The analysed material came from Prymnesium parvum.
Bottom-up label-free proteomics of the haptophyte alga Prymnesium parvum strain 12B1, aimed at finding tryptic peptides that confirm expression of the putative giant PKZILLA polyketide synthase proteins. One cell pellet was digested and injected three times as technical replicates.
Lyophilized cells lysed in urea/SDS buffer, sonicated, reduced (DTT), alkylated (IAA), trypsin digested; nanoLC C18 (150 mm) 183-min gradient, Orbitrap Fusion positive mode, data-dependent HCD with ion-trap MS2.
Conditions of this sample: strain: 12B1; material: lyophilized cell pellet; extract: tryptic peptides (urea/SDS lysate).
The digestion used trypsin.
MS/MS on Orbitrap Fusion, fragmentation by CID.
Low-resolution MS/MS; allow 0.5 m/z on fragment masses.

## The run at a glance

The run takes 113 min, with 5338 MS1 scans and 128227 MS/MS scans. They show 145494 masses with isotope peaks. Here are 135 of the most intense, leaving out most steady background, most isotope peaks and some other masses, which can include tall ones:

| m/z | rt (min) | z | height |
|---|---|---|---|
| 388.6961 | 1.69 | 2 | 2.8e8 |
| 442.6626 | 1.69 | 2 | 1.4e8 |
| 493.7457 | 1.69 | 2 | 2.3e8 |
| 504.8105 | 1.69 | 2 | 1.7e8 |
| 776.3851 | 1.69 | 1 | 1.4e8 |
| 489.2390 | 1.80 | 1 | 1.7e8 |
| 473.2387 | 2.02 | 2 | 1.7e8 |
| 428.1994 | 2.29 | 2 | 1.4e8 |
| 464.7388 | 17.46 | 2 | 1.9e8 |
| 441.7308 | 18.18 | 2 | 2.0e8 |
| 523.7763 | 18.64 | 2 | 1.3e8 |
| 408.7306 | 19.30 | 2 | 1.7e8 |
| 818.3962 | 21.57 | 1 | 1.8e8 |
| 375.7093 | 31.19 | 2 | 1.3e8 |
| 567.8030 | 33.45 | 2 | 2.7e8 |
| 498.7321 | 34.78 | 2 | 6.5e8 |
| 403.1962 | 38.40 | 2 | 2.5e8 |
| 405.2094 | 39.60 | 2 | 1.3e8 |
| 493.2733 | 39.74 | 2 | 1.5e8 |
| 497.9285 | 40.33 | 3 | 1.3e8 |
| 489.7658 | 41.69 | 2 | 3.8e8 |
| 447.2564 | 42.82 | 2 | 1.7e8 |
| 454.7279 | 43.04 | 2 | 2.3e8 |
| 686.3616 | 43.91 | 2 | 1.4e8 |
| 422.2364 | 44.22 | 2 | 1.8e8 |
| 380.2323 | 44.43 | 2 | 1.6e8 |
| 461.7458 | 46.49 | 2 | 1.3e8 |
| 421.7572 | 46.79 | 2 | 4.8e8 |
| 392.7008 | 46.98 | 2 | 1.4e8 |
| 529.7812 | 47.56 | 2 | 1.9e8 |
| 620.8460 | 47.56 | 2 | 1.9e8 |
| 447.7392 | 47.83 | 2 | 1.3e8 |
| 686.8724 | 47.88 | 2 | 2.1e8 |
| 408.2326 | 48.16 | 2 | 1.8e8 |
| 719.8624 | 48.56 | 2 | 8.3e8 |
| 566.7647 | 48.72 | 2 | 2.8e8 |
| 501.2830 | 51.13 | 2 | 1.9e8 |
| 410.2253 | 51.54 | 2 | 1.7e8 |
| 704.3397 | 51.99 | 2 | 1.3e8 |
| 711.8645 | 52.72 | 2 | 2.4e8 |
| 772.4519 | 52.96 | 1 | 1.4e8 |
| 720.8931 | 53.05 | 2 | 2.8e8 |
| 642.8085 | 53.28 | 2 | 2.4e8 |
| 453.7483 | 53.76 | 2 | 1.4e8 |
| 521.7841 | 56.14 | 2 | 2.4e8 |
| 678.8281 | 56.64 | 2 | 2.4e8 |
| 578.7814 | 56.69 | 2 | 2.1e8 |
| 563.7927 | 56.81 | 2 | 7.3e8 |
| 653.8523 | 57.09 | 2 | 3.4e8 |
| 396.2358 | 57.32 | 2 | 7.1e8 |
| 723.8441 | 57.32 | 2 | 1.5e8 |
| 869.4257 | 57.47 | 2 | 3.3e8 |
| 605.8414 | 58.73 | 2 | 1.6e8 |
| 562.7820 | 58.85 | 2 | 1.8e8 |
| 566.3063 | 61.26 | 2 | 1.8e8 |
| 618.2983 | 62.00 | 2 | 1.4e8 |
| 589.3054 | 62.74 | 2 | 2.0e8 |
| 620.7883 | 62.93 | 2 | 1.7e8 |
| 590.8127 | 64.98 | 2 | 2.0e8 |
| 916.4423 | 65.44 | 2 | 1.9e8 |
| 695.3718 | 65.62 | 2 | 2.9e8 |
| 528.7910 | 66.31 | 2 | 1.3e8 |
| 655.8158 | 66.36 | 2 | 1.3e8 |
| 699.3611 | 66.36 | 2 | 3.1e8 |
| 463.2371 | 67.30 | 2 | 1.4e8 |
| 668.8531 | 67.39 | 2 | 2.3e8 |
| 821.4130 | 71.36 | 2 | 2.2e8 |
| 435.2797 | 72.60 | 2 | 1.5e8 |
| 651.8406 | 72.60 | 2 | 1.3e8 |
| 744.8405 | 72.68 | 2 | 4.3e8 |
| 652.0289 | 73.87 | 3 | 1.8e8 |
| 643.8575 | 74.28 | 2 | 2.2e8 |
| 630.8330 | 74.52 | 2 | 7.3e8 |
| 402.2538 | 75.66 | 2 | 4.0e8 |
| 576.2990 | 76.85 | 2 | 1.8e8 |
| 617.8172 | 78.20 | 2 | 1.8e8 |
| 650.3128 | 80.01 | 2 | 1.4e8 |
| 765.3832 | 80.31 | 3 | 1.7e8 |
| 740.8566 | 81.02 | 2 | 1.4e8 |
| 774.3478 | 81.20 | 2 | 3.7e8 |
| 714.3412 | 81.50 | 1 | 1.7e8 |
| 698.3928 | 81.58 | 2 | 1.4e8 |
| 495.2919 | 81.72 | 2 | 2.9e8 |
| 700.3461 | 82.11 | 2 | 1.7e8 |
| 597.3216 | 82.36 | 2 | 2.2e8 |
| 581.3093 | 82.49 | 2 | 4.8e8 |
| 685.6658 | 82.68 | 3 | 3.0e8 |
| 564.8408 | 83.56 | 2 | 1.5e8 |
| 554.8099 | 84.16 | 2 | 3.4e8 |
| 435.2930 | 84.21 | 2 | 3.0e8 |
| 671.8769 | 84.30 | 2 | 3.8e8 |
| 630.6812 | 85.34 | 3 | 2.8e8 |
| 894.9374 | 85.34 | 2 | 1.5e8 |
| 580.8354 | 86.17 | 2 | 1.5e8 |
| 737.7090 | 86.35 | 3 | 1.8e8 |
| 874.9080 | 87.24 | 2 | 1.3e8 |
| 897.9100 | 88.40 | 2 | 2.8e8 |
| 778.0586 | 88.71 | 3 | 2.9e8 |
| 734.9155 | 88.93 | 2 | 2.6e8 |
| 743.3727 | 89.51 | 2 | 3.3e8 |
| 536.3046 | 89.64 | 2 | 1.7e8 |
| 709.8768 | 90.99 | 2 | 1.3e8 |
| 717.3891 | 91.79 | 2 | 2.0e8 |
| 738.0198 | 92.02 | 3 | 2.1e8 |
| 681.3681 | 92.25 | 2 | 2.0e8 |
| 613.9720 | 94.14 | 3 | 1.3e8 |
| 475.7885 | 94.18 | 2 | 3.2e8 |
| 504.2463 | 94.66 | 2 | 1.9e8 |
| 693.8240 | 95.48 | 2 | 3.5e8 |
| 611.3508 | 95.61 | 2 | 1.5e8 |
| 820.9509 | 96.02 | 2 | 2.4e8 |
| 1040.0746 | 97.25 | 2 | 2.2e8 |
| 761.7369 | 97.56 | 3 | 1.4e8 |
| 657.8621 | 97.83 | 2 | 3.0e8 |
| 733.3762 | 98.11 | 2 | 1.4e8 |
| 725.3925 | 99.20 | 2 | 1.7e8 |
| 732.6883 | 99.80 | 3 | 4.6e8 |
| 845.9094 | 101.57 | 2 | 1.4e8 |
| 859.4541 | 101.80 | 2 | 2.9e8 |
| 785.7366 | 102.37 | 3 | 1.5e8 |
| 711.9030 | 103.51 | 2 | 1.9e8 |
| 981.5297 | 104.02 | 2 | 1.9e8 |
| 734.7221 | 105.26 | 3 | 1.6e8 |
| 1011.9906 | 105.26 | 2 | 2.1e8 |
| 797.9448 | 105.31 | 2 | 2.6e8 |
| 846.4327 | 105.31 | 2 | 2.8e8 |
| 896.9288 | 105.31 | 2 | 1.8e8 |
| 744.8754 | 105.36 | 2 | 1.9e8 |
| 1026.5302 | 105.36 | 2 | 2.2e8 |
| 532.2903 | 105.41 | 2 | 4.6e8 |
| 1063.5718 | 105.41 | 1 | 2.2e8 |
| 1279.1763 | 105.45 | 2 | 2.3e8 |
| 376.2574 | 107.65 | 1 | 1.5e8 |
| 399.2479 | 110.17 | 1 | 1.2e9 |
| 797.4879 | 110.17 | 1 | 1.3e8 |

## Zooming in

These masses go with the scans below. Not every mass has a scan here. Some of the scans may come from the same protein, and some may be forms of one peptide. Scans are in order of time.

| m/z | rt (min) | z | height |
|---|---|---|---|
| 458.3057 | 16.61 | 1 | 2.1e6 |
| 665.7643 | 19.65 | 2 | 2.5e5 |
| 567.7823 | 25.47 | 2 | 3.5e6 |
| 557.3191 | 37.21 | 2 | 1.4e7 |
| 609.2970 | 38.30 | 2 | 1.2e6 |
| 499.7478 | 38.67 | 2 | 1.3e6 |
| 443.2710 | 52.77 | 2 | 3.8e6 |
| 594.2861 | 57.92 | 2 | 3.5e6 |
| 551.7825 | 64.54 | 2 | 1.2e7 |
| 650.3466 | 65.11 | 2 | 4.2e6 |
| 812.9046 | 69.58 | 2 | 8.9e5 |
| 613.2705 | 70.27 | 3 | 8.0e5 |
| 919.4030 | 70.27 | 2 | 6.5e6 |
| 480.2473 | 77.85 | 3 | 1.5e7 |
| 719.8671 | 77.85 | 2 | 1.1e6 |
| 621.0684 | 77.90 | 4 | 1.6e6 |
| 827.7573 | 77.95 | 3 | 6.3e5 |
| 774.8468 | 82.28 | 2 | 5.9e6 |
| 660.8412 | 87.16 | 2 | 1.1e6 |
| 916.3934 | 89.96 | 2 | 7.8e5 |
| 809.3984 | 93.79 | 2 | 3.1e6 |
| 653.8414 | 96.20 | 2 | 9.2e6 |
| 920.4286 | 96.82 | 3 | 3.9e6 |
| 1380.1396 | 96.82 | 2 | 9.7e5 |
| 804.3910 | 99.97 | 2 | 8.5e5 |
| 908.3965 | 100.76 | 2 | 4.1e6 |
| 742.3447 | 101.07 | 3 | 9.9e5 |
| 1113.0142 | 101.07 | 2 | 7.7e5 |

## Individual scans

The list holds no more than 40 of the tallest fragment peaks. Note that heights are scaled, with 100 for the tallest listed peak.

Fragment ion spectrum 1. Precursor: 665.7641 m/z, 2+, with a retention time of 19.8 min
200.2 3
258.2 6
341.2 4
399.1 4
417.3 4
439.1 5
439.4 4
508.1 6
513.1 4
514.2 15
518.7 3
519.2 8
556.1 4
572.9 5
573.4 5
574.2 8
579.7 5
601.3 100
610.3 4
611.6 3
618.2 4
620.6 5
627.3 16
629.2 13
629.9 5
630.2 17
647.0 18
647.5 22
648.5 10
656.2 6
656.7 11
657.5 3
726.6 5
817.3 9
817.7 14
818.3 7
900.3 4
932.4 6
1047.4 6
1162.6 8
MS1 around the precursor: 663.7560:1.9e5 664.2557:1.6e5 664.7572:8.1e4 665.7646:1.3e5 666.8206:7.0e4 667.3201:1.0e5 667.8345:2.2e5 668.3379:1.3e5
Interpretation: APDDDPDEEEAK, high, 98%
Protein: AAA+ ATPase domain-containing protein (AB1Y20_010196, A0AB34K2Y4)
What each peak is: 200.2 = y2-H2O+ | 399.1 = b4+ | 514.2 = b5+ | 630.2 = y11++ | 656.7 = precursor-H2O++ | 817.7 = y7+ | 932.4 = y8+ | 1047.4 = y9+ | 1162.6 = y10+

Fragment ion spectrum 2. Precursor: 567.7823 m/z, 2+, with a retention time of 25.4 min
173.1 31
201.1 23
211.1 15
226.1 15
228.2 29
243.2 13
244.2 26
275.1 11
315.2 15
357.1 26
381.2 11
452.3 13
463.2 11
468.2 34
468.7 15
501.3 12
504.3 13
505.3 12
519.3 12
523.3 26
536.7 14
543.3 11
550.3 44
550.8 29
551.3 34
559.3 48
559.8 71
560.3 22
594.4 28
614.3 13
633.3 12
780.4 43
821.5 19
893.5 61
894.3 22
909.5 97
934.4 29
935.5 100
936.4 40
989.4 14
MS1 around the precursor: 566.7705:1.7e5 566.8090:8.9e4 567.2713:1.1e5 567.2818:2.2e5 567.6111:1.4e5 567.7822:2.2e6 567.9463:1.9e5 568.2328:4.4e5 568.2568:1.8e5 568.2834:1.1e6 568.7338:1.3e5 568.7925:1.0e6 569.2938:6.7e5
Interpretation: SINSTQEDIK, fairly high, 90%
Protein: AAA+ ATPase domain-containing protein (AB1Y20_010196, A0AB34K2Y4)
What each peak is: 173.1 = a2+ | 201.1 = b2+ | 243.2 = y2-NH3+ | 315.2 = b3+ | 357.1 = y3-H2O+ | 468.2 = y8++ | 504.3 = y4+ | 559.3 = precursor-H2O++ | 559.8 = precursor-NH3++ | 614.3 = b6-NH3+ or y5-H2O+ | 934.4 = y8+

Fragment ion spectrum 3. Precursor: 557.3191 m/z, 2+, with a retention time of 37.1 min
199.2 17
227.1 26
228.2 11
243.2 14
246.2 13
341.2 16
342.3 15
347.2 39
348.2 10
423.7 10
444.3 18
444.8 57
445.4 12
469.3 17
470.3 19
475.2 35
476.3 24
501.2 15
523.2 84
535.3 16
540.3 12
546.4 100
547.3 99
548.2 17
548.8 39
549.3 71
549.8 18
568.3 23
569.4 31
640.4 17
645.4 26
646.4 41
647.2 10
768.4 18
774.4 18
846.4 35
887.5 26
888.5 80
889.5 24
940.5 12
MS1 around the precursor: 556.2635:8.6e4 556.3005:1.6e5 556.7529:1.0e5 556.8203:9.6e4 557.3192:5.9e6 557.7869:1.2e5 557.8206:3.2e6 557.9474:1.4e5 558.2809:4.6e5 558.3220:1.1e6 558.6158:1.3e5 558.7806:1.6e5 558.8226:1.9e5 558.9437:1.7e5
Interpretation: ILNQVAQTAR, high, 99%
Protein: NAD-dependent epimerase/dehydratase domain-containing protein (AB1Y20_016626, A0AB34ID10)
What each peak is: 199.2 = a2+ | 227.1 = b2+ | 246.2 = y2+ | 341.2 = b3+ | 347.2 = y3+ | 444.3 = y8++ | 469.3 = b4+ | 475.2 = y4+ | 546.4 = y5+ | 548.8 = precursor-H2O++ | 549.3 = precursor-NH3++ | 568.3 = b5+ | 645.4 = y6+ | 887.5 = y8+

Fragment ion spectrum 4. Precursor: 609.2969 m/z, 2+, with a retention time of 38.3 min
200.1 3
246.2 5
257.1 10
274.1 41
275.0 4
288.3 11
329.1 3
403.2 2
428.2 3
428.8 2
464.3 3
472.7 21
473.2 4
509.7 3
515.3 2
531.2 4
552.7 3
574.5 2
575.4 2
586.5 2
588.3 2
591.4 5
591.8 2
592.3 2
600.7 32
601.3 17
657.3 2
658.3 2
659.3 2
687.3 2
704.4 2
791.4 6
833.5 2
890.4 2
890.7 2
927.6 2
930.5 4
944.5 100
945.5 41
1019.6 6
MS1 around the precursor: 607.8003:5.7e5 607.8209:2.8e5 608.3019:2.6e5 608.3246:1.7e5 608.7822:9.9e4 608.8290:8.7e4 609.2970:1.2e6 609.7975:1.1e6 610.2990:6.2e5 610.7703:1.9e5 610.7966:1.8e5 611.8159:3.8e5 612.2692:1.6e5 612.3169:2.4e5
Interpretation: LC[Carbamidomethyl]PNTTGADIR, high, 99%
Protein: AAA+ ATPase domain-containing protein (AB1Y20_010196, A0AB34K2Y4)
What each peak is: 246.2 = a2+ | 257.1 = y5-H2O++ or b2-NH3+ | 274.1 = b2+ | 288.3 = y2+ | 403.2 = y3+ | 472.7 = y9++ | 531.2 = y5+ | 600.7 = precursor-H2O++ | 930.5 = b9+ | 944.5 = y9+ | 945.5 = y9+ 13C

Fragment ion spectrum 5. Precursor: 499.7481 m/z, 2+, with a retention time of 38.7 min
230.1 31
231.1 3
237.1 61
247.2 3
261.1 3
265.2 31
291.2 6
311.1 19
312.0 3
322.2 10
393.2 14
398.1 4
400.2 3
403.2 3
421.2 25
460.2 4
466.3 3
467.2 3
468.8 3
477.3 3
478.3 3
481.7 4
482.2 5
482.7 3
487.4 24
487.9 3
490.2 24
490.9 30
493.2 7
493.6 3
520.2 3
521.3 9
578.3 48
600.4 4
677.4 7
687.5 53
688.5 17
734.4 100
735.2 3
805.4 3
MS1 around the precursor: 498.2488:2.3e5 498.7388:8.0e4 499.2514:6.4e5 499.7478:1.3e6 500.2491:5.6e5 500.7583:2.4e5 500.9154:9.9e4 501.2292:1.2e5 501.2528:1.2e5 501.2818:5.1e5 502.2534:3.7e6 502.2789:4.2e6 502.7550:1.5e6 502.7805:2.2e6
Interpretation: TYGVGPYNK, high, 99%
Protein: AAA+ ATPase domain-containing protein (AB1Y20_010196, A0AB34K2Y4)
What each peak is: 237.1 = a2+ | 247.2 = b2-H2O+ | 261.1 = y2+ | 265.2 = b2+ | 322.2 = b3+ | 393.2 = a4+ | 403.2 = b4-H2O+ | 421.2 = b4+ | 460.2 = b5-H2O+ | 478.3 = b5+ | 490.9 = precursor-H2O++ | 521.3 = y4+ | 578.3 = y5+ | 677.4 = y6+ | 734.4 = y7+

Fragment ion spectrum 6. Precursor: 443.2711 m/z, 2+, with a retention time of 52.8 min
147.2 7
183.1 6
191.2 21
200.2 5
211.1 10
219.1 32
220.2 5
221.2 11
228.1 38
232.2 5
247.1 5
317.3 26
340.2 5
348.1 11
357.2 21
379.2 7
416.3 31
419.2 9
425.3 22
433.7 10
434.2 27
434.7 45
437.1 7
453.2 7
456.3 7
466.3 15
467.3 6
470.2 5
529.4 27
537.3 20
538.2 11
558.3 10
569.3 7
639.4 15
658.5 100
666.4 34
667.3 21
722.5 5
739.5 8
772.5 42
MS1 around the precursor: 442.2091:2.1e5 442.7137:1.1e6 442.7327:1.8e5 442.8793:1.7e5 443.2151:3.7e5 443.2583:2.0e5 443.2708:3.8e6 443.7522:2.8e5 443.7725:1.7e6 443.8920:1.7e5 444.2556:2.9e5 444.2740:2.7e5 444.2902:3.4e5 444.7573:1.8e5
Interpretation: INEIVGIK, high, 99%
Protein: AAA+ ATPase domain-containing protein (AB1Y20_010196, A0AB34K2Y4)
What each peak is: 147.2 = y1+ | 200.2 = a2+ | 211.1 = b2-NH3+ | 228.1 = b2+ | 317.3 = y3+ | 340.2 = b3-NH3+ | 357.2 = b3+ | 416.3 = y4+ | 434.7 = precursor-H2O++ | 453.2 = b4-NH3+ | 470.2 = b4+ | 529.4 = y5+ | 569.3 = b5+ | 658.5 = y6+ | 722.5 = b7-NH3+ | 739.5 = b7+ | 772.5 = y7+

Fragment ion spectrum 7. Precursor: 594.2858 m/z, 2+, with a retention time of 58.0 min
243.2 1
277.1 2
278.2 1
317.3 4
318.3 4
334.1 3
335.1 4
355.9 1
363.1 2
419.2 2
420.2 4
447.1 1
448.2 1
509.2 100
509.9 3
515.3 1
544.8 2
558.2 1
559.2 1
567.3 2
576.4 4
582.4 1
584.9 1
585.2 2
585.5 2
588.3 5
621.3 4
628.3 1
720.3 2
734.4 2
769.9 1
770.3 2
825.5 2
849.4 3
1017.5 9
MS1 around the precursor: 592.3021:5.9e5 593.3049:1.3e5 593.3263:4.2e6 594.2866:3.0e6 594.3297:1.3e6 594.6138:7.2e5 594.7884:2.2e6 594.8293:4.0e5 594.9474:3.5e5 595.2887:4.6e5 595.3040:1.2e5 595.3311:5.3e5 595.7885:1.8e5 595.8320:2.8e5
Interpretation: VAPADIEEGMR, high, 99%
Protein: AAA+ ATPase domain-containing protein (AB1Y20_010196, A0AB34K2Y4)
What each peak is: 509.2 = y9++ | 567.3 = b6+ | 621.3 = y5+ | 825.5 = b8+ | 849.4 = y7+ | 1017.5 = y9+

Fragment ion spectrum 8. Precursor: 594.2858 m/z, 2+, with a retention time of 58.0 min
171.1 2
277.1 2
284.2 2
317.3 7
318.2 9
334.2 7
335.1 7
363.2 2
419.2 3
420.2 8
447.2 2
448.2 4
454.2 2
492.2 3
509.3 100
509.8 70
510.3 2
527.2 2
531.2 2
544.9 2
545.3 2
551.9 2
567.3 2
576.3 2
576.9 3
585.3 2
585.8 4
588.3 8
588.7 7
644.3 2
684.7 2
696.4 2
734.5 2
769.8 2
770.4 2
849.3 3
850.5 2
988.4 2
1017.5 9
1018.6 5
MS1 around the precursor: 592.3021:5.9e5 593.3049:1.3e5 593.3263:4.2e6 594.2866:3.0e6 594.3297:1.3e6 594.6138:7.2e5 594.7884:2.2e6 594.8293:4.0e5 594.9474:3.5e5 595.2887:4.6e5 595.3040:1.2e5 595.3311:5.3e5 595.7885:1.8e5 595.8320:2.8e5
Same precursor as scan 7 and at about the same time. The peaks in common include scan 7's b6+, y7+, y9+ and y9++.
Interpretation: VAPADIEEGMR, high, 99%
Protein: AAA+ ATPase domain-containing protein (AB1Y20_010196, A0AB34K2Y4)
What each peak is: 171.1 = b2+ | 363.2 = y3+ | 454.2 = b5+ | 492.2 = y4+ | 509.3 = y9++ | 567.3 = b6+ | 696.4 = b7+ | 849.3 = y7+ | 850.5 = y7+ 13C | 1017.5 = y9+ | 1018.6 = y9+ 13C

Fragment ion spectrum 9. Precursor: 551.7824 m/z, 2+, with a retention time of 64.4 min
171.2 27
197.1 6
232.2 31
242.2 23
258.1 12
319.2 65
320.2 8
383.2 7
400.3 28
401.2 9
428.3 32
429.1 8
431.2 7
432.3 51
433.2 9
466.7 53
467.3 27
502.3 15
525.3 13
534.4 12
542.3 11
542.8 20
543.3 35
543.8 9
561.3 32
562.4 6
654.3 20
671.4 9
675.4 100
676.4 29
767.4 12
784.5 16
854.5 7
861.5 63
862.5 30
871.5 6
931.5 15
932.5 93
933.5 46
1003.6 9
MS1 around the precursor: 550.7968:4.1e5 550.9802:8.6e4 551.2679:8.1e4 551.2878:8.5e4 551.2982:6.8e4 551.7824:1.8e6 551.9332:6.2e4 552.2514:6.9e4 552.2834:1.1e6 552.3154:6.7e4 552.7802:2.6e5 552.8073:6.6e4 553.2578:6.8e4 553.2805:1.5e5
Interpretation: VAAWNELSGR, high, 99%
Protein: NAD-dependent epimerase/dehydratase domain-containing protein (AB1Y20_016626, A0AB34ID10)
What each peak is: 171.2 = b2+ | 232.2 = y2+ | 242.2 = b3+ | 319.2 = y3+ | 400.3 = a4+ | 428.3 = b4+ | 429.1 = b4+ 13C | 431.2 = y7++ | 432.3 = y4+ | 433.2 = y4+ 13C | 466.7 = y8++ | 502.3 = y9++ | 525.3 = b5-NH3+ | 542.3 = b5+ | 542.8 = precursor-H2O++ | 561.3 = y5+ | 562.4 = y5+ 13C | 654.3 = b6-NH3+ | 671.4 = b6+ | 675.4 = y6+ | 676.4 = y6+ 13C | 767.4 = b7-NH3+ | 784.5 = b7+ | 854.5 = b8-NH3+ | 861.5 = y7+ | 862.5 = y7+ 13C | 871.5 = b8+ | 932.5 = y8+ | 933.5 = y8+ 13C | 1003.6 = y9+

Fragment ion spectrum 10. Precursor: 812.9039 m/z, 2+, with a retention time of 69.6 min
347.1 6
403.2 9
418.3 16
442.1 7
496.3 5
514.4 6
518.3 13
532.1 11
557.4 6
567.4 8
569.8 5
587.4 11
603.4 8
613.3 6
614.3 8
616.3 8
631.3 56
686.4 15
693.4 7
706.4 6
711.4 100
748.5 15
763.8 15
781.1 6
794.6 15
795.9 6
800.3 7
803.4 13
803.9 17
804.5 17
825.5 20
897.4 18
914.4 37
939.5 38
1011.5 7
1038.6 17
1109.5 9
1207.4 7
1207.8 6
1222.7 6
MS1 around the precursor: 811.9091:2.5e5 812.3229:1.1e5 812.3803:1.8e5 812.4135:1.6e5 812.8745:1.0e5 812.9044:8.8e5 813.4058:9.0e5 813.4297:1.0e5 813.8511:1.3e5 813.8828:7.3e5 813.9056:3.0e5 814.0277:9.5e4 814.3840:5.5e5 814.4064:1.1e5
Interpretation: C[Carbamidomethyl]IELAVNNPPVGGER, high, 99%
Protein: NAD-dependent epimerase/dehydratase domain-containing protein (AB1Y20_016626, A0AB34ID10)
What each peak is: 403.2 = b3+ | 418.3 = y4+ | 587.4 = b5+ | 614.3 = y6+ | 686.4 = b6+ | 693.4 = y7-H2O+ | 711.4 = y7+ | 803.9 = precursor-H2O++ | 825.5 = y8+ | 897.4 = b8-NH3+ | 914.4 = b8+ | 939.5 = y9+ | 1011.5 = b9+ | 1038.6 = y10+ | 1207.8 = b11+ | 1222.7 = y12+

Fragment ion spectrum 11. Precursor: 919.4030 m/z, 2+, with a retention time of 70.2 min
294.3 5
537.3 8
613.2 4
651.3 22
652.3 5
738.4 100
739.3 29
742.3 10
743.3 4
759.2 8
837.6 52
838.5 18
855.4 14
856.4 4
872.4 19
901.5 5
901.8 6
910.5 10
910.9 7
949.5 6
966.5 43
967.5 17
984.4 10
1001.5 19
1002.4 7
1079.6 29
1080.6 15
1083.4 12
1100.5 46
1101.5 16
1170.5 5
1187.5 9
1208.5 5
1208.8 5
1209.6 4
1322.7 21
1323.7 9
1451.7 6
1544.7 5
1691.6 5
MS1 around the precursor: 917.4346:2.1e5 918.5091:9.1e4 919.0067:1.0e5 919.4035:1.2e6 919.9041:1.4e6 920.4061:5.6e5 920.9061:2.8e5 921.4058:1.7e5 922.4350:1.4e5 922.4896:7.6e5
Interpretation: AEDAENELEVSNDQFK, high, 99%
Protein: NAD-dependent epimerase/dehydratase domain-containing protein (AB1Y20_016626, A0AB34ID10)
What each peak is: 294.3 = y2+ | 537.3 = y4+ | 613.2 = b6-NH3+ | 651.3 = y5+ | 652.3 = y5+ 13C | 738.4 = y6+ | 739.3 = y6+ 13C | 742.3 = b7-NH3+ | 743.3 = b7-NH3+ 13C | 759.2 = b7+ | 837.6 = y7+ | 838.5 = y7+ 13C | 855.4 = b8-NH3+ | 856.4 = b8-NH3+ 13C | 872.4 = b8+ | 910.5 = precursor-H2O++ | 949.5 = y8-NH3+ | 966.5 = y8+ | 967.5 = y8+ 13C | 984.4 = b9-NH3+ | 1001.5 = b9+ | 1002.4 = b9+ 13C | 1079.6 = y9+ | 1080.6 = y9+ 13C | 1083.4 = b10-NH3+ | 1100.5 = b10+ | 1101.5 = b10+ 13C | 1170.5 = b11-NH3+ | 1187.5 = b11+ | 1208.8 = y10+ | 1209.6 = y10+ 13C | 1322.7 = y11+ | 1323.7 = y11+ 13C | 1451.7 = y12+ | 1544.7 = b14+ | 1691.6 = b15+

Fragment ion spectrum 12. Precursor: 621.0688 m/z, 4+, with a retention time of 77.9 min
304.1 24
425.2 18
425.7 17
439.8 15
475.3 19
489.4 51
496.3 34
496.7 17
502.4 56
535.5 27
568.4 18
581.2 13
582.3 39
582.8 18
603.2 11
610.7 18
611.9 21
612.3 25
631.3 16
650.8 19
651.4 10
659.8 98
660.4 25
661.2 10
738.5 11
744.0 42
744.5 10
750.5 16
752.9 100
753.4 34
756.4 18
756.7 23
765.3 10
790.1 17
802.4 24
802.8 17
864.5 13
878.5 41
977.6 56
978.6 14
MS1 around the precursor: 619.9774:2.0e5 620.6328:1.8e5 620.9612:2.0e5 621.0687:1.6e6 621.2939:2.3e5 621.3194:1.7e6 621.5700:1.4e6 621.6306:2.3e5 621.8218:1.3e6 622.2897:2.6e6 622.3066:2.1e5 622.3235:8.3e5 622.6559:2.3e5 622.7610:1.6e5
Interpretation: ITDLHQGIVWGTNTPLTSKDER, fairly high, 90%
Protein: NAD-dependent epimerase/dehydratase domain-containing protein (AB1Y20_016626, A0AB34ID10)
What each peak is: 304.1 = y2+ | 439.8 = b8++ | 489.4 = b9++ | 502.4 = y13+++ | 535.5 = y14+++ | 582.3 = b10++ | 610.7 = b11++ | 631.3 = y11++ | 659.8 = y12++ | 752.9 = y13++ | 756.7 = y20+++ | 765.3 = b7+ | 802.4 = y14++ | 878.5 = b8+ | 977.6 = b9+ | 978.6 = b9+ 13C

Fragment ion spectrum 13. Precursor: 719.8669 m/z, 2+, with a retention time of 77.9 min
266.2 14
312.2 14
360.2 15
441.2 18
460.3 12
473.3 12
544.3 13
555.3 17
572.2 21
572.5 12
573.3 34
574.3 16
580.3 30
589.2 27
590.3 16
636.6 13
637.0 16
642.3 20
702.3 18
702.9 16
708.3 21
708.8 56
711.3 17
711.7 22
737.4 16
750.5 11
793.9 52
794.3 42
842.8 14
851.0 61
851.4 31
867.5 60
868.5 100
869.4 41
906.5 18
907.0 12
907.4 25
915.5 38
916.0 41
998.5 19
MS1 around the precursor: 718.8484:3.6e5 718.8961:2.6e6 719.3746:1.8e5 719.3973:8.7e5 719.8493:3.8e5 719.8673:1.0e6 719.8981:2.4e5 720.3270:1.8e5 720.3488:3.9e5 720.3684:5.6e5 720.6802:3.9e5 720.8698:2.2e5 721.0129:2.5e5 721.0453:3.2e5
Interpretation: MLDLVPTDIHER, fairly high, 90%
Protein: Fructose-1,6-bisphosphatase, cytosolic (AB1Y20_002302, A0AB34JBB3)
What each peak is: 360.2 = b3+ | 441.2 = y3+ | 473.3 = b4+ | 544.3 = a5+ | 572.2 = b5+ | 711.7 = precursor-NH3++ | 867.5 = y7+ | 998.5 = b9+

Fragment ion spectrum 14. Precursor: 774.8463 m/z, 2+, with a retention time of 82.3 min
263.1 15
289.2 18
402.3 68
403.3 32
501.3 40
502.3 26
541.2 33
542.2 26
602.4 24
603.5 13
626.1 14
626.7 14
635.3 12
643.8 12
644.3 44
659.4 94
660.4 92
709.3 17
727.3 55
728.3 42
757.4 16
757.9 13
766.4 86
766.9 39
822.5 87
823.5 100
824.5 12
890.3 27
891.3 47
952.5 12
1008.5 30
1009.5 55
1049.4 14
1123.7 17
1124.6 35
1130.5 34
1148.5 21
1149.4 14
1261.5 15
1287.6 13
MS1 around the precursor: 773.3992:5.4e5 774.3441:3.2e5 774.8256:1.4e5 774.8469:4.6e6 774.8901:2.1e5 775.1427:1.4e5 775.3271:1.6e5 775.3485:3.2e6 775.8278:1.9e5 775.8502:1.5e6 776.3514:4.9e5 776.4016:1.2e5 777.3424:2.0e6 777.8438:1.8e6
Interpretation: FDYDGEYGTVLNR, high, 99%
Protein: NAD-dependent epimerase/dehydratase domain-containing protein (AB1Y20_016626, A0AB34ID10)
What each peak is: 263.1 = b2+ | 289.2 = y2+ | 402.3 = y3+ | 501.3 = y4+ | 541.2 = b4+ | 602.4 = y5+ | 644.3 = y11++ | 659.4 = y6+ | 709.3 = b6-H2O+ | 727.3 = b6+ | 822.5 = y7+ | 890.3 = b7+ | 1008.5 = y9+ | 1123.7 = y10+

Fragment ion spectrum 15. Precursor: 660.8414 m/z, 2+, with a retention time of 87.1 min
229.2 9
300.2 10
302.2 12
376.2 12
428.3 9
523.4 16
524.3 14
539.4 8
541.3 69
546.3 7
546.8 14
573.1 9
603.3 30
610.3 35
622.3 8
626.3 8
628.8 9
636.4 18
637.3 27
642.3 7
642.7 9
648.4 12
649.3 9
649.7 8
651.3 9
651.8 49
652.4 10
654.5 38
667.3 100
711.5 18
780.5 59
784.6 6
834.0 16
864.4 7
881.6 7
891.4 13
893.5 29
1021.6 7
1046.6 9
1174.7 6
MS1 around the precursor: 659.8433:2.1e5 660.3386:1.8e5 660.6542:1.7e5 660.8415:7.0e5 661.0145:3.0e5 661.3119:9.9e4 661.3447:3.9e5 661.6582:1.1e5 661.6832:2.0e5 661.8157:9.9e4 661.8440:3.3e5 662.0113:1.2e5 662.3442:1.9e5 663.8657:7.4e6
Interpretation: DLAQLIGSM[Oxidation]TGAK, high, 99%
Protein: NAD-dependent epimerase/dehydratase domain-containing protein (AB1Y20_016626, A0AB34ID10)
What each peak is: 229.2 = b2+ | 300.2 = b3+ | 376.2 = y4+ | 428.3 = b4+ | 523.4 = b5-H2O+ or y5+ | 541.3 = b5+ | 546.8 = y11++ | 603.3 = y12++ | 610.3 = y6+ | 636.4 = b6-H2O+ | 637.3 = b6-NH3+ | 651.8 = precursor-H2O++ | 654.5 = b6+ | 667.3 = y7+ | 711.5 = b7+ | 780.5 = y8+ | 893.5 = y9+ | 1021.6 = y10+ | 1046.6 = b10+ | 1174.7 = b12+

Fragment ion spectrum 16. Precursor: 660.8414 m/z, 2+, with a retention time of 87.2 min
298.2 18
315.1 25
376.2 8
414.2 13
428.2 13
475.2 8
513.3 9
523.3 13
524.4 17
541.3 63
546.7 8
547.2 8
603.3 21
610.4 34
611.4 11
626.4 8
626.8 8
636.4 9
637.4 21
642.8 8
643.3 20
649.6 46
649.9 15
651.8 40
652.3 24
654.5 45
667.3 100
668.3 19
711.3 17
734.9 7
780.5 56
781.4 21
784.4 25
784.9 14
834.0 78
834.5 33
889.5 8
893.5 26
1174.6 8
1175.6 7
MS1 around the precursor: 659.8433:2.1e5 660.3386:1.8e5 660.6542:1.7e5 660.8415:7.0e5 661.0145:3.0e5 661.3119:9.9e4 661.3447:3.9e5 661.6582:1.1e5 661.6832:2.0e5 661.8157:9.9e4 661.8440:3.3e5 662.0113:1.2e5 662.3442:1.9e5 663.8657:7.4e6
Same precursor as scan 15 and at about the same time. The peaks in common include that scan's b7+, b12+, y4+, y6+, y7+, y8+, y9+ and y12++.
Interpretation: DLAQLIGSM[Oxidation]TGAK, high, 99%
Protein: NAD-dependent epimerase/dehydratase domain-containing protein (AB1Y20_016626, A0AB34ID10)
What each peak is: 376.2 = y4+ | 428.2 = b4+ | 513.3 = a5+ | 523.3 = y5+ or b5-H2O+ | 524.4 = b5-NH3+ | 541.3 = b5+ | 603.3 = y12++ | 610.4 = y6+ | 611.4 = y6+ 13C | 626.4 = a6+ | 636.4 = b6-H2O+ | 637.4 = b6-NH3+ | 651.8 = precursor-H2O++ | 654.5 = b6+ | 667.3 = y7+ | 668.3 = y7+ 13C | 711.3 = b7+ | 780.5 = y8+ | 781.4 = y8+ 13C | 893.5 = y9+ | 1174.6 = b12+ | 1175.6 = b12+ 13C

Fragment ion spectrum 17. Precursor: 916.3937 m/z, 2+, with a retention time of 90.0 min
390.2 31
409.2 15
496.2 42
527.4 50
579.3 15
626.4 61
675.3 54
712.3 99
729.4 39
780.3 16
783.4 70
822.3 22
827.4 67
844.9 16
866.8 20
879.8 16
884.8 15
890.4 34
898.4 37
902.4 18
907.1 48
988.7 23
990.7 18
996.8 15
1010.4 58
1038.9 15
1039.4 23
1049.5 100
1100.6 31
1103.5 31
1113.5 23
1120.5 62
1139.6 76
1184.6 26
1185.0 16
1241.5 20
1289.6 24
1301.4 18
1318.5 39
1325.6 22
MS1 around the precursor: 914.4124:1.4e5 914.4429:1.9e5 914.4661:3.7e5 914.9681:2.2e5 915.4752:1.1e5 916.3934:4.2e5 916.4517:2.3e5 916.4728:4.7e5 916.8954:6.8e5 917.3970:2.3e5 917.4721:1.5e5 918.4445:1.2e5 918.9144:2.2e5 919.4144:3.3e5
Interpretation: [Acetyl]-TSEM[Oxidation]SVENIASESDFK, high, 99%
Protein: Fructose-1,6-bisphosphatase, cytosolic (AB1Y20_002302, A0AB34JBB3)
What each peak is: 409.2 = y3+ | 496.2 = y4+ | 675.3 = b6-H2O+ | 712.3 = y6+ | 783.4 = y7+ | 822.3 = b7+ | 844.9 = y15++ | 907.1 = precursor-H2O++ | 1010.4 = y9+ | 1049.5 = b9+ | 1103.5 = b10-NH3+ | 1120.5 = b10+ | 1139.6 = y10+ | 1325.6 = y12+

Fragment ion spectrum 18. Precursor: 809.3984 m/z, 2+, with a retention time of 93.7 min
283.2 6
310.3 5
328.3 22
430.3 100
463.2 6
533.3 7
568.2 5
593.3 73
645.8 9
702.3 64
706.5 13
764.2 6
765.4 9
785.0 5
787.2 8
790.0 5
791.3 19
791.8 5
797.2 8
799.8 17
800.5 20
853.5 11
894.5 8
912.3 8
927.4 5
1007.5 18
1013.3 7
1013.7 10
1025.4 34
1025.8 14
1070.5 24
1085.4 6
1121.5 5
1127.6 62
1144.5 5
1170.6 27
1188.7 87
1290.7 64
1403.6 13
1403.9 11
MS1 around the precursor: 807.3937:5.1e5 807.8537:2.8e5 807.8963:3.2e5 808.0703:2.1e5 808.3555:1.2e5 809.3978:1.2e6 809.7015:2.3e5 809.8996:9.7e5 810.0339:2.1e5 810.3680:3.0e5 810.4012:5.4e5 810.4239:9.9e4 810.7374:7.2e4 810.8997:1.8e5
Interpretation: TILYGGC[Carbamidomethyl]FIYPADK, high, 99%
Protein: Fructose-1,6-bisphosphatase, cytosolic (AB1Y20_002302, A0AB34JBB3)
What each peak is: 310.3 = b3-H2O+ | 328.3 = b3+ | 430.3 = y4+ | 463.2 = a4+ | 593.3 = y5+ | 645.8 = y11++ | 702.3 = y12++ | 706.5 = y6+ | 765.4 = b7+ | 800.5 = precursor-H2O++ | 853.5 = y7+ | 894.5 = b8-H2O+ | 912.3 = b8+ | 1007.5 = b9-H2O+ | 1013.7 = y8+ | 1025.4 = b9+ | 1070.5 = y9+ | 1127.6 = y10+ | 1170.6 = b10-H2O+ | 1188.7 = b10+ | 1290.7 = y11+ | 1403.6 = y12+

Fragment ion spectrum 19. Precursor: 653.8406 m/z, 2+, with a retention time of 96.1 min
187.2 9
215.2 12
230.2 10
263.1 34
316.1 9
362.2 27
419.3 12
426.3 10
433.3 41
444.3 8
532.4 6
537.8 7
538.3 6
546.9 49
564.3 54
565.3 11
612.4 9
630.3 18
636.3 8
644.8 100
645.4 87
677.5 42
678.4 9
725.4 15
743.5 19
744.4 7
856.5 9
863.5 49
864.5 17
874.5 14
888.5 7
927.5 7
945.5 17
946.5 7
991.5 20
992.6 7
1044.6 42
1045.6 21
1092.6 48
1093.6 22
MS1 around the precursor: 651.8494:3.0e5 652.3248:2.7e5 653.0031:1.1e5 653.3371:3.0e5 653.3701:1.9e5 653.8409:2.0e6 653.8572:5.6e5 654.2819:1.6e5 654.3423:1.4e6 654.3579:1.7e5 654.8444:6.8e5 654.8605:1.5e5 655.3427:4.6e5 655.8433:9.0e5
Interpretation: TLTQWLMANTK, high, 99%
Protein: Fructose-1,6-bisphosphatase, cytosolic (AB1Y20_002302, A0AB34JBB3)
What each peak is: 187.2 = a2+ | 215.2 = b2+ | 230.2 = y2-H2O+ | 316.1 = b3+ | 362.2 = y3+ | 426.3 = b4-H2O+ | 433.3 = y4+ | 444.3 = b4+ | 537.8 = y9-H2O++ | 546.9 = y9++ | 564.3 = y5+ | 565.3 = y5+ 13C | 612.4 = b5-H2O+ | 630.3 = b5+ | 644.8 = precursor-H2O++ | 677.5 = y6+ | 678.4 = y6+ 13C | 725.4 = b6-H2O+ | 743.5 = b6+ | 744.4 = b6+ 13C | 856.5 = b7-H2O+ | 863.5 = y7+ | 864.5 = y7+ 13C | 874.5 = b7+ | 927.5 = b8-H2O+ | 945.5 = b8+ | 946.5 = b8+ 13C | 991.5 = y8+ | 992.6 = y8+ 13C | 1092.6 = y9+ | 1093.6 = y9+ 13C

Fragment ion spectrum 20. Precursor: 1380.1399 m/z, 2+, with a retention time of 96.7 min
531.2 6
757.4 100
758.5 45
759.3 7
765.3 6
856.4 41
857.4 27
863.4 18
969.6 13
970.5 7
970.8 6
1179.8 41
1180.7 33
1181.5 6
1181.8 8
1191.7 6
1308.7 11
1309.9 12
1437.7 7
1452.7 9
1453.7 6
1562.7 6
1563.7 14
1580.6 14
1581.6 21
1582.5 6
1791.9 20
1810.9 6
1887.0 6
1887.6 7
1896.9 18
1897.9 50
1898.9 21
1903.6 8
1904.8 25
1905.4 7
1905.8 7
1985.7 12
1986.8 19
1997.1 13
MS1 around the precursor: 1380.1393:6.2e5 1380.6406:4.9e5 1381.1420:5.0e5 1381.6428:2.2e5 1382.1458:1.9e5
Interpretation: SGSC[Carbamidomethyl]C[Carbamidomethyl]VLVSEENEEPIIVPEEVAGR, fairly high, 90%
Protein: Fructose-1,6-bisphosphatase, cytosolic (AB1Y20_002302, A0AB34JBB3)
What each peak is: 531.2 = y5+ | 757.4 = y7+ | 758.5 = y7+ 13C | 856.4 = y8+ | 857.4 = y8+ 13C | 863.4 = b8+ | 969.6 = y9+ | 970.5 = y9+ 13C | 1179.8 = y11+ | 1180.7 = y11+ 13C | 1308.7 = y12+ | 1437.7 = y13+ | 1562.7 = b14-H2O+ | 1563.7 = b14-NH3+ | 1580.6 = b14+ | 1791.9 = y16-H2O+ | 1887.0 = b17-NH3+ | 1896.9 = y17+ | 1985.7 = b18-NH3+ | 1986.8 = b18-NH3+ 13C

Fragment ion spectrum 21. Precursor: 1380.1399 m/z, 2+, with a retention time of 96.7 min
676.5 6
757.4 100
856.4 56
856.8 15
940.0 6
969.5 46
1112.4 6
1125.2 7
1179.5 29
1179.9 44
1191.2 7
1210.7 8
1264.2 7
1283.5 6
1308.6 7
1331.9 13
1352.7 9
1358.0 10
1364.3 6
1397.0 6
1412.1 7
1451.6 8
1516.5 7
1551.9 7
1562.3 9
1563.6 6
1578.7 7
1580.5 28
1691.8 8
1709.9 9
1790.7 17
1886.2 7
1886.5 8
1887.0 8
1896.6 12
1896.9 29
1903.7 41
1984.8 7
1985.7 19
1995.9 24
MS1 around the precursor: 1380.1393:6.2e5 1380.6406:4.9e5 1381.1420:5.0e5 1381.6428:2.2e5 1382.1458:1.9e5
The same precursor as scan 20 and at about the same time. Recurring here: scan 20's b14+, y7+, y8+, y9+, y11+, y12+ and y17+.
Interpretation: SGSC[Carbamidomethyl]C[Carbamidomethyl]VLVSEENEEPIIVPEEVAGR, fairly high, 90%
Protein: Fructose-1,6-bisphosphatase, cytosolic (AB1Y20_002302, A0AB34JBB3)
What each peak is: 757.4 = y7+ | 856.4 = y8+ | 940.0 = y17-H2O++ | 969.5 = y9+ | 1179.9 = y11+ | 1308.6 = y12+ | 1451.6 = b13+ | 1551.9 = y14+ | 1580.5 = b14+ | 1790.7 = b16+ | 1896.9 = y17+ | 1903.7 = b17+ | 1984.8 = b18-H2O+ | 1985.7 = b18-NH3+ | 1995.9 = y18+

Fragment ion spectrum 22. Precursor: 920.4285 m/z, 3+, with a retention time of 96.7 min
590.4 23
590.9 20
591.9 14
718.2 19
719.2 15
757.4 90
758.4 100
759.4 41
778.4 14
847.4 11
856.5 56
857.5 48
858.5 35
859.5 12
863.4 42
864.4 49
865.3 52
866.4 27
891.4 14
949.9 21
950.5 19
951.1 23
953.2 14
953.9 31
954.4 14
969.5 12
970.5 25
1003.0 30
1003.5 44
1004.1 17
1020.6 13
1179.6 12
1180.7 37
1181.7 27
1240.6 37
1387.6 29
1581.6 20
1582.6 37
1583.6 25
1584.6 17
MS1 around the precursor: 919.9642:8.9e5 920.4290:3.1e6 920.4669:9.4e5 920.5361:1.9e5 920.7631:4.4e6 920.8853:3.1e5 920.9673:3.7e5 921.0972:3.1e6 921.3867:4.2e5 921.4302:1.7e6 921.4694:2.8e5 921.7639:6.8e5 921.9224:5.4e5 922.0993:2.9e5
Same neutral mass as scan 20, at another charge and at about the same time. Recurring here: scan 20's b8+, y7+, y8+ and y9+.
Interpretation: SGSC[Carbamidomethyl]C[Carbamidomethyl]VLVSEENEEPIIVPEEVAGR, fairly high, 90%
Protein: Fructose-1,6-bisphosphatase, cytosolic (AB1Y20_002302, A0AB34JBB3)
What each peak is: 590.4 = y11++ | 757.4 = y7+ | 856.5 = y8+ | 863.4 = b8+ | 950.5 = b9+ | 969.5 = y9+ | 1179.6 = y11+ or b21++

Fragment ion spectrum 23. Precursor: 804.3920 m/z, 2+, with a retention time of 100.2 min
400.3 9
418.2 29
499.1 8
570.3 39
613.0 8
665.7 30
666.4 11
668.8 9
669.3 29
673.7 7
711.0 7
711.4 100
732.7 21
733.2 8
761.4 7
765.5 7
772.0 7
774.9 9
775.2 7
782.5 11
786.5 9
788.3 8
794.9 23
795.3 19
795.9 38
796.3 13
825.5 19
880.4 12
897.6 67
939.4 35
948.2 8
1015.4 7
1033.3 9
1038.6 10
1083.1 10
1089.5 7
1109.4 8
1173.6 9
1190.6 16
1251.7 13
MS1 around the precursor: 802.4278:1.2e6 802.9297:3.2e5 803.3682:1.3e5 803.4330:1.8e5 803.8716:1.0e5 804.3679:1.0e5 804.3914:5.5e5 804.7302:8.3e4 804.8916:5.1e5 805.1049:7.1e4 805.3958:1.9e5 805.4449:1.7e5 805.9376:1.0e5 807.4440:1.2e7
Against scan 10, the neutral mass is about 17.02 Da lighter. The peaks in common include that scan's y4+, y7+, y8+, y9+ and y10+. Moved by the same mass: that scan's b5+ to 570.3, b6+ to 669.3, b8+ to 897.6, b11+ to 1190.6.
Interpretation: C[Pyro-carbamidomethyl]IELAVNNPPVGGER, fairly high, 85% or other, very low, 15%
Protein: NAD-dependent epimerase/dehydratase domain-containing protein (AB1Y20_016626, A0AB34ID10)
What each peak is: 418.2 = y4+ | 499.1 = b4+ | 570.3 = b5+ | 669.3 = b6+ | 711.4 = y7+ | 733.2 = y14++ | 765.5 = b7-H2O+ | 795.9 = precursor-H2O++ | 825.5 = y8+ | 880.4 = b8-NH3+ | 897.6 = b8+ | 939.4 = y9+ | 1038.6 = y10+ | 1173.6 = b11-NH3+ | 1190.6 = b11+

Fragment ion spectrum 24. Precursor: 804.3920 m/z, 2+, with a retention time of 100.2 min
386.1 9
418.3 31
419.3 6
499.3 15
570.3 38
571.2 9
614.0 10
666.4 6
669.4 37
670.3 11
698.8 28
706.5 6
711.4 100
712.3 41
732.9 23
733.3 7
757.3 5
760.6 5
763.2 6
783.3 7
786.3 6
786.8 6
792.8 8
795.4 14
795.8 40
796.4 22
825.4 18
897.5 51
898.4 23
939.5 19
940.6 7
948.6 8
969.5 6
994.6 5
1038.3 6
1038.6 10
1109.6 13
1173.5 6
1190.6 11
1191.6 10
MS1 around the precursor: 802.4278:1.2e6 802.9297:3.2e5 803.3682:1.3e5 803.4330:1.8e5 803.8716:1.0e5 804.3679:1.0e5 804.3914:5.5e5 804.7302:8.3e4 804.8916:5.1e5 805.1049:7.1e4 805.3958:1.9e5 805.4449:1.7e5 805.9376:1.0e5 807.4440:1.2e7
The same precursor as scan 23 and at about the same time. The peaks in common include scan 23's b8+, b11+, y4+, y7+, y8+, y9+, y10+ and y14++.
Interpretation: C[Pyro-carbamidomethyl]IELAVNNPPVGGER, fairly high, 90%
Protein: NAD-dependent epimerase/dehydratase domain-containing protein (AB1Y20_016626, A0AB34ID10)
What each peak is: 386.1 = b3+ | 418.3 = y4+ | 419.3 = y4+ 13C | 499.3 = b4+ | 570.3 = b5+ | 571.2 = b5+ 13C | 669.4 = b6+ | 670.3 = b6+ 13C | 711.4 = y7+ | 712.3 = y7+ 13C | 732.9 = y14++ | 783.3 = b7+ | 795.8 = precursor-H2O++ | 825.4 = y8+ | 897.5 = b8+ | 898.4 = b8+ 13C | 939.5 = y9+ | 940.6 = y9+ 13C | 994.6 = b9+ | 1038.6 = y10+ | 1109.6 = y11+ | 1173.5 = b11-NH3+ | 1190.6 = b11+ | 1191.6 = b11+ 13C

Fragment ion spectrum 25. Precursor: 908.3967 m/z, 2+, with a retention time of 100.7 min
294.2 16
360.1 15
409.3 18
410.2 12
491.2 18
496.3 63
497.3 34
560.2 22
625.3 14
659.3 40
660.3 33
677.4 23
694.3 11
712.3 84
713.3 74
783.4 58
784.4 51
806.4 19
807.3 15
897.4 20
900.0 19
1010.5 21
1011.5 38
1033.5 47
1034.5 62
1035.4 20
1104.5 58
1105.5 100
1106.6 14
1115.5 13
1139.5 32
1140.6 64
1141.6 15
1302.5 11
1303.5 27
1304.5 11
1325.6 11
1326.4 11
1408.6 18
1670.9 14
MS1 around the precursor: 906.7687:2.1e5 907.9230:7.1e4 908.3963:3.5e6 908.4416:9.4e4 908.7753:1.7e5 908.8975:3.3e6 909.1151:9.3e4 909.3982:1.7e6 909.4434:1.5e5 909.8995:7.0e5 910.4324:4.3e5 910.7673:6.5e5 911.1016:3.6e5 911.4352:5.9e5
Against scan 17, this peptide measures about 15.99 Da lighter. Shared peaks include that scan's y3+, y4+, y6+, y7+, y9+, y10+ and y12+. Shifted by that mass: that scan's b7+ to 806.4, b9+ to 1033.5, b10+ to 1104.5.
Interpretation: [Acetyl]-TSEMSVENIASESDFK, high, 99%
Protein: Fructose-1,6-bisphosphatase, cytosolic (AB1Y20_002302, A0AB34JBB3)
What each peak is: 294.2 = y2+ | 360.1 = b3+ | 409.3 = y3+ | 491.2 = b4+ | 496.3 = y4+ | 560.2 = b5-H2O+ | 625.3 = y5+ | 659.3 = b6-H2O+ | 677.4 = b6+ | 694.3 = y6-H2O+ | 712.3 = y6+ | 783.4 = y7+ | 806.4 = b7+ | 1010.5 = y9+ | 1033.5 = b9+ | 1104.5 = b10+ | 1139.5 = y10+ | 1302.5 = b12-H2O+ | 1303.5 = b12-NH3+ | 1304.5 = b12-NH3+ 13C | 1325.6 = y12+

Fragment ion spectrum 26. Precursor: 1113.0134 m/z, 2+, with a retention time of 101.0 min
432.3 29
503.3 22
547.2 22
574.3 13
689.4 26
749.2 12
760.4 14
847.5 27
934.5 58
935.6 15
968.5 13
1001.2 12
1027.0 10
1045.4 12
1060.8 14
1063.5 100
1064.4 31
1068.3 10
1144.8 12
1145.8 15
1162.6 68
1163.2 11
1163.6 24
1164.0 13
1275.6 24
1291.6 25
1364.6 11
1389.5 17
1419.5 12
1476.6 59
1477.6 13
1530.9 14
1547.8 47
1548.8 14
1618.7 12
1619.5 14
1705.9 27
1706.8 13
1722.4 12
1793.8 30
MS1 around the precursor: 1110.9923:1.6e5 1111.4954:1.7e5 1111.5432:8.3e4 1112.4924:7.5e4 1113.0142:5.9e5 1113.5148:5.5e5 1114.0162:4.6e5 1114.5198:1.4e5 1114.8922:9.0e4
Interpretation: GDYAISAASNLVESSADAADAAR, high, 99%
Protein: histidine--tRNA ligase (AB1Y20_017612, A0AB34JPY8)
What each peak is: 432.3 = y4+ | 503.3 = y5+ | 574.3 = y6+ | 689.4 = y7+ | 749.2 = b8+ | 760.4 = y8+ | 847.5 = y9+ | 934.5 = y10+ | 935.6 = y10+ 13C | 1027.0 = y21++ | 1045.4 = b11-H2O+ or y11-H2O+ | 1063.5 = y11+ | 1064.4 = y11+ 13C | 1162.6 = y12+ | 1275.6 = y13+ | 1291.6 = b13+ | 1389.5 = y14+ | 1476.6 = y15+ | 1477.6 = y15+ 13C | 1530.9 = y16-NH3+ | 1547.8 = y16+ | 1548.8 = y16+ 13C | 1618.7 = y17+ | 1619.5 = y17+ 13C | 1705.9 = y18+ | 1706.8 = y18+ 13C | 1793.8 = b19+

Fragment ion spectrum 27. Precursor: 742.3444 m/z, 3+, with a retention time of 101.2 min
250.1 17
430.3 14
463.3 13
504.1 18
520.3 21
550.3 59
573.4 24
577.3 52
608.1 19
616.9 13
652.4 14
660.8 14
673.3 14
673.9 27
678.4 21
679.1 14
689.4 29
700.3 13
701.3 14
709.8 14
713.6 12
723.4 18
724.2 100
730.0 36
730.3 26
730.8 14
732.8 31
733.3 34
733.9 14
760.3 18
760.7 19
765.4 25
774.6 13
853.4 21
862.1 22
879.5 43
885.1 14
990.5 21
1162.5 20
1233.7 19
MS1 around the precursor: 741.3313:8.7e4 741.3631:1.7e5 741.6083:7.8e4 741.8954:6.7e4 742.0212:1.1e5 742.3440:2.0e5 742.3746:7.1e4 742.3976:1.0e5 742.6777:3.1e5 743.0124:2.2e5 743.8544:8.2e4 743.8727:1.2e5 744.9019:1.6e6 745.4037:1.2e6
Interpretation: GDYAISAASNLVESSADAADAAR, low, 60% or other, low, 40%
Protein: histidine--tRNA ligase (AB1Y20_017612, A0AB34JPY8), if the peptide is right
What each peak is: 520.3 = b5+ | 678.4 = b7+ | 689.4 = y7+ | 724.2 = b15-H2O++ | 730.0 = y15-H2O++ | 733.3 = b15++ | 765.4 = y16-H2O++ | 774.6 = y16++ | 862.1 = b18++ | 990.5 = b21++ | 1162.5 = y12+ or b12+

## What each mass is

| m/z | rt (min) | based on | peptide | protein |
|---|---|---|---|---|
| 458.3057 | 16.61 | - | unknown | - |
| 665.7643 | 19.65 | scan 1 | APDDDPDEEEAK | AAA+ ATPase domain-containing protein (A0AB34K2Y4) |
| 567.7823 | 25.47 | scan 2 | SINSTQEDIK | AAA+ ATPase domain-containing protein (A0AB34K2Y4) |
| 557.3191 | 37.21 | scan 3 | ILNQVAQTAR | NAD-dependent epimerase/dehydratase domain-containing protein (A0AB34ID10) |
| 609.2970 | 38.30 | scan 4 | LC[Carbamidomethyl]PNTTGADIR | AAA+ ATPase domain-containing protein (A0AB34K2Y4) |
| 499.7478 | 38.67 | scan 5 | TYGVGPYNK | AAA+ ATPase domain-containing protein (A0AB34K2Y4) |
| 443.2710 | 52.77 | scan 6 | INEIVGIK | AAA+ ATPase domain-containing protein (A0AB34K2Y4) |
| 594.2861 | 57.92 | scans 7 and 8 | VAPADIEEGMR | AAA+ ATPase domain-containing protein (A0AB34K2Y4) |
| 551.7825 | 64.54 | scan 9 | VAAWNELSGR | NAD-dependent epimerase/dehydratase domain-containing protein (A0AB34ID10) |
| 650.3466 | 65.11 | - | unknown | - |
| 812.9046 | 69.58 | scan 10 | C[Carbamidomethyl]IELAVNNPPVGGER | NAD-dependent epimerase/dehydratase domain-containing protein (A0AB34ID10) |
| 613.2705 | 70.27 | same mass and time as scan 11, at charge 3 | AEDAENELEVSNDQFK | NAD-dependent epimerase/dehydratase domain-containing protein (A0AB34ID10) |
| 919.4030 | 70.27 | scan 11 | AEDAENELEVSNDQFK | NAD-dependent epimerase/dehydratase domain-containing protein (A0AB34ID10) |
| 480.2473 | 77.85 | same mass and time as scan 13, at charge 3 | MLDLVPTDIHER | Fructose-1,6-bisphosphatase, cytosolic (A0AB34JBB3) |
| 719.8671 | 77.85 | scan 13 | MLDLVPTDIHER | Fructose-1,6-bisphosphatase, cytosolic (A0AB34JBB3) |
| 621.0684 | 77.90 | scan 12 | ITDLHQGIVWGTNTPLTSKDER | NAD-dependent epimerase/dehydratase domain-containing protein (A0AB34ID10) |
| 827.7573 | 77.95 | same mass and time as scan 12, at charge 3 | ITDLHQGIVWGTNTPLTSKDER | NAD-dependent epimerase/dehydratase domain-containing protein (A0AB34ID10) |
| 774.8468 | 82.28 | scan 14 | FDYDGEYGTVLNR | NAD-dependent epimerase/dehydratase domain-containing protein (A0AB34ID10) |
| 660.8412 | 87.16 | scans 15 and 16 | DLAQLIGSM[Oxidation]TGAK | NAD-dependent epimerase/dehydratase domain-containing protein (A0AB34ID10) |
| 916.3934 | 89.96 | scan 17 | [Acetyl]-TSEM[Oxidation]SVENIASESDFK | Fructose-1,6-bisphosphatase, cytosolic (A0AB34JBB3) |
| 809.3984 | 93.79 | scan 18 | TILYGGC[Carbamidomethyl]FIYPADK | Fructose-1,6-bisphosphatase, cytosolic (A0AB34JBB3) |
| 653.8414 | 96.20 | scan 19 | TLTQWLMANTK | Fructose-1,6-bisphosphatase, cytosolic (A0AB34JBB3) |
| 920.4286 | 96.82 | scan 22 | SGSC[Carbamidomethyl]C[Carbamidomethyl]VLVSEENEEPIIVPEEVAGR | Fructose-1,6-bisphosphatase, cytosolic (A0AB34JBB3) |
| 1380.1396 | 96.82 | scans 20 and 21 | SGSC[Carbamidomethyl]C[Carbamidomethyl]VLVSEENEEPIIVPEEVAGR | Fructose-1,6-bisphosphatase, cytosolic (A0AB34JBB3) |
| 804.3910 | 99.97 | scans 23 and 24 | C[Pyro-carbamidomethyl]IELAVNNPPVGGER | NAD-dependent epimerase/dehydratase domain-containing protein (A0AB34ID10) |
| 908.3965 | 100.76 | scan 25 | [Acetyl]-TSEMSVENIASESDFK | Fructose-1,6-bisphosphatase, cytosolic (A0AB34JBB3) |
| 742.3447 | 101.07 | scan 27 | GDYAISAASNLVESSADAADAAR (uncertain) | histidine--tRNA ligase (A0AB34JPY8), if the peptide is right |
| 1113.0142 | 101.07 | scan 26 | GDYAISAASNLVESSADAADAAR | histidine--tRNA ligase (A0AB34JPY8) |

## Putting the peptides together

- Scans 1, 2, 4, 5, 6, 7 and 8: 6 peptides of AAA+ ATPase domain-containing protein (AB1Y20_010196, A0AB34K2Y4). These scans cover residues 5-16, 32-50, 56-63, 126-136 and 373-383 of its 430 residues.
- Scans 3, 9, 10, 11, 12, 14, 15, 16, 23 and 24: 7 peptides of NAD-dependent epimerase/dehydratase domain-containing protein (AB1Y20_016626, A0AB34ID10). These scans cover residues 107-116, 257-278, 283-295, 327-341, 344-353, 356-368 and 377-392 of its 454 residues.
- Scans 13, 17, 18, 19, 20, 21, 22 and 25: 5 peptides of Fructose-1,6-bisphosphatase, cytosolic (AB1Y20_002302, A0AB34JBB3). These scans cover residues 2-28, 90-114, 256-269 and 308-319 of its 341 residues.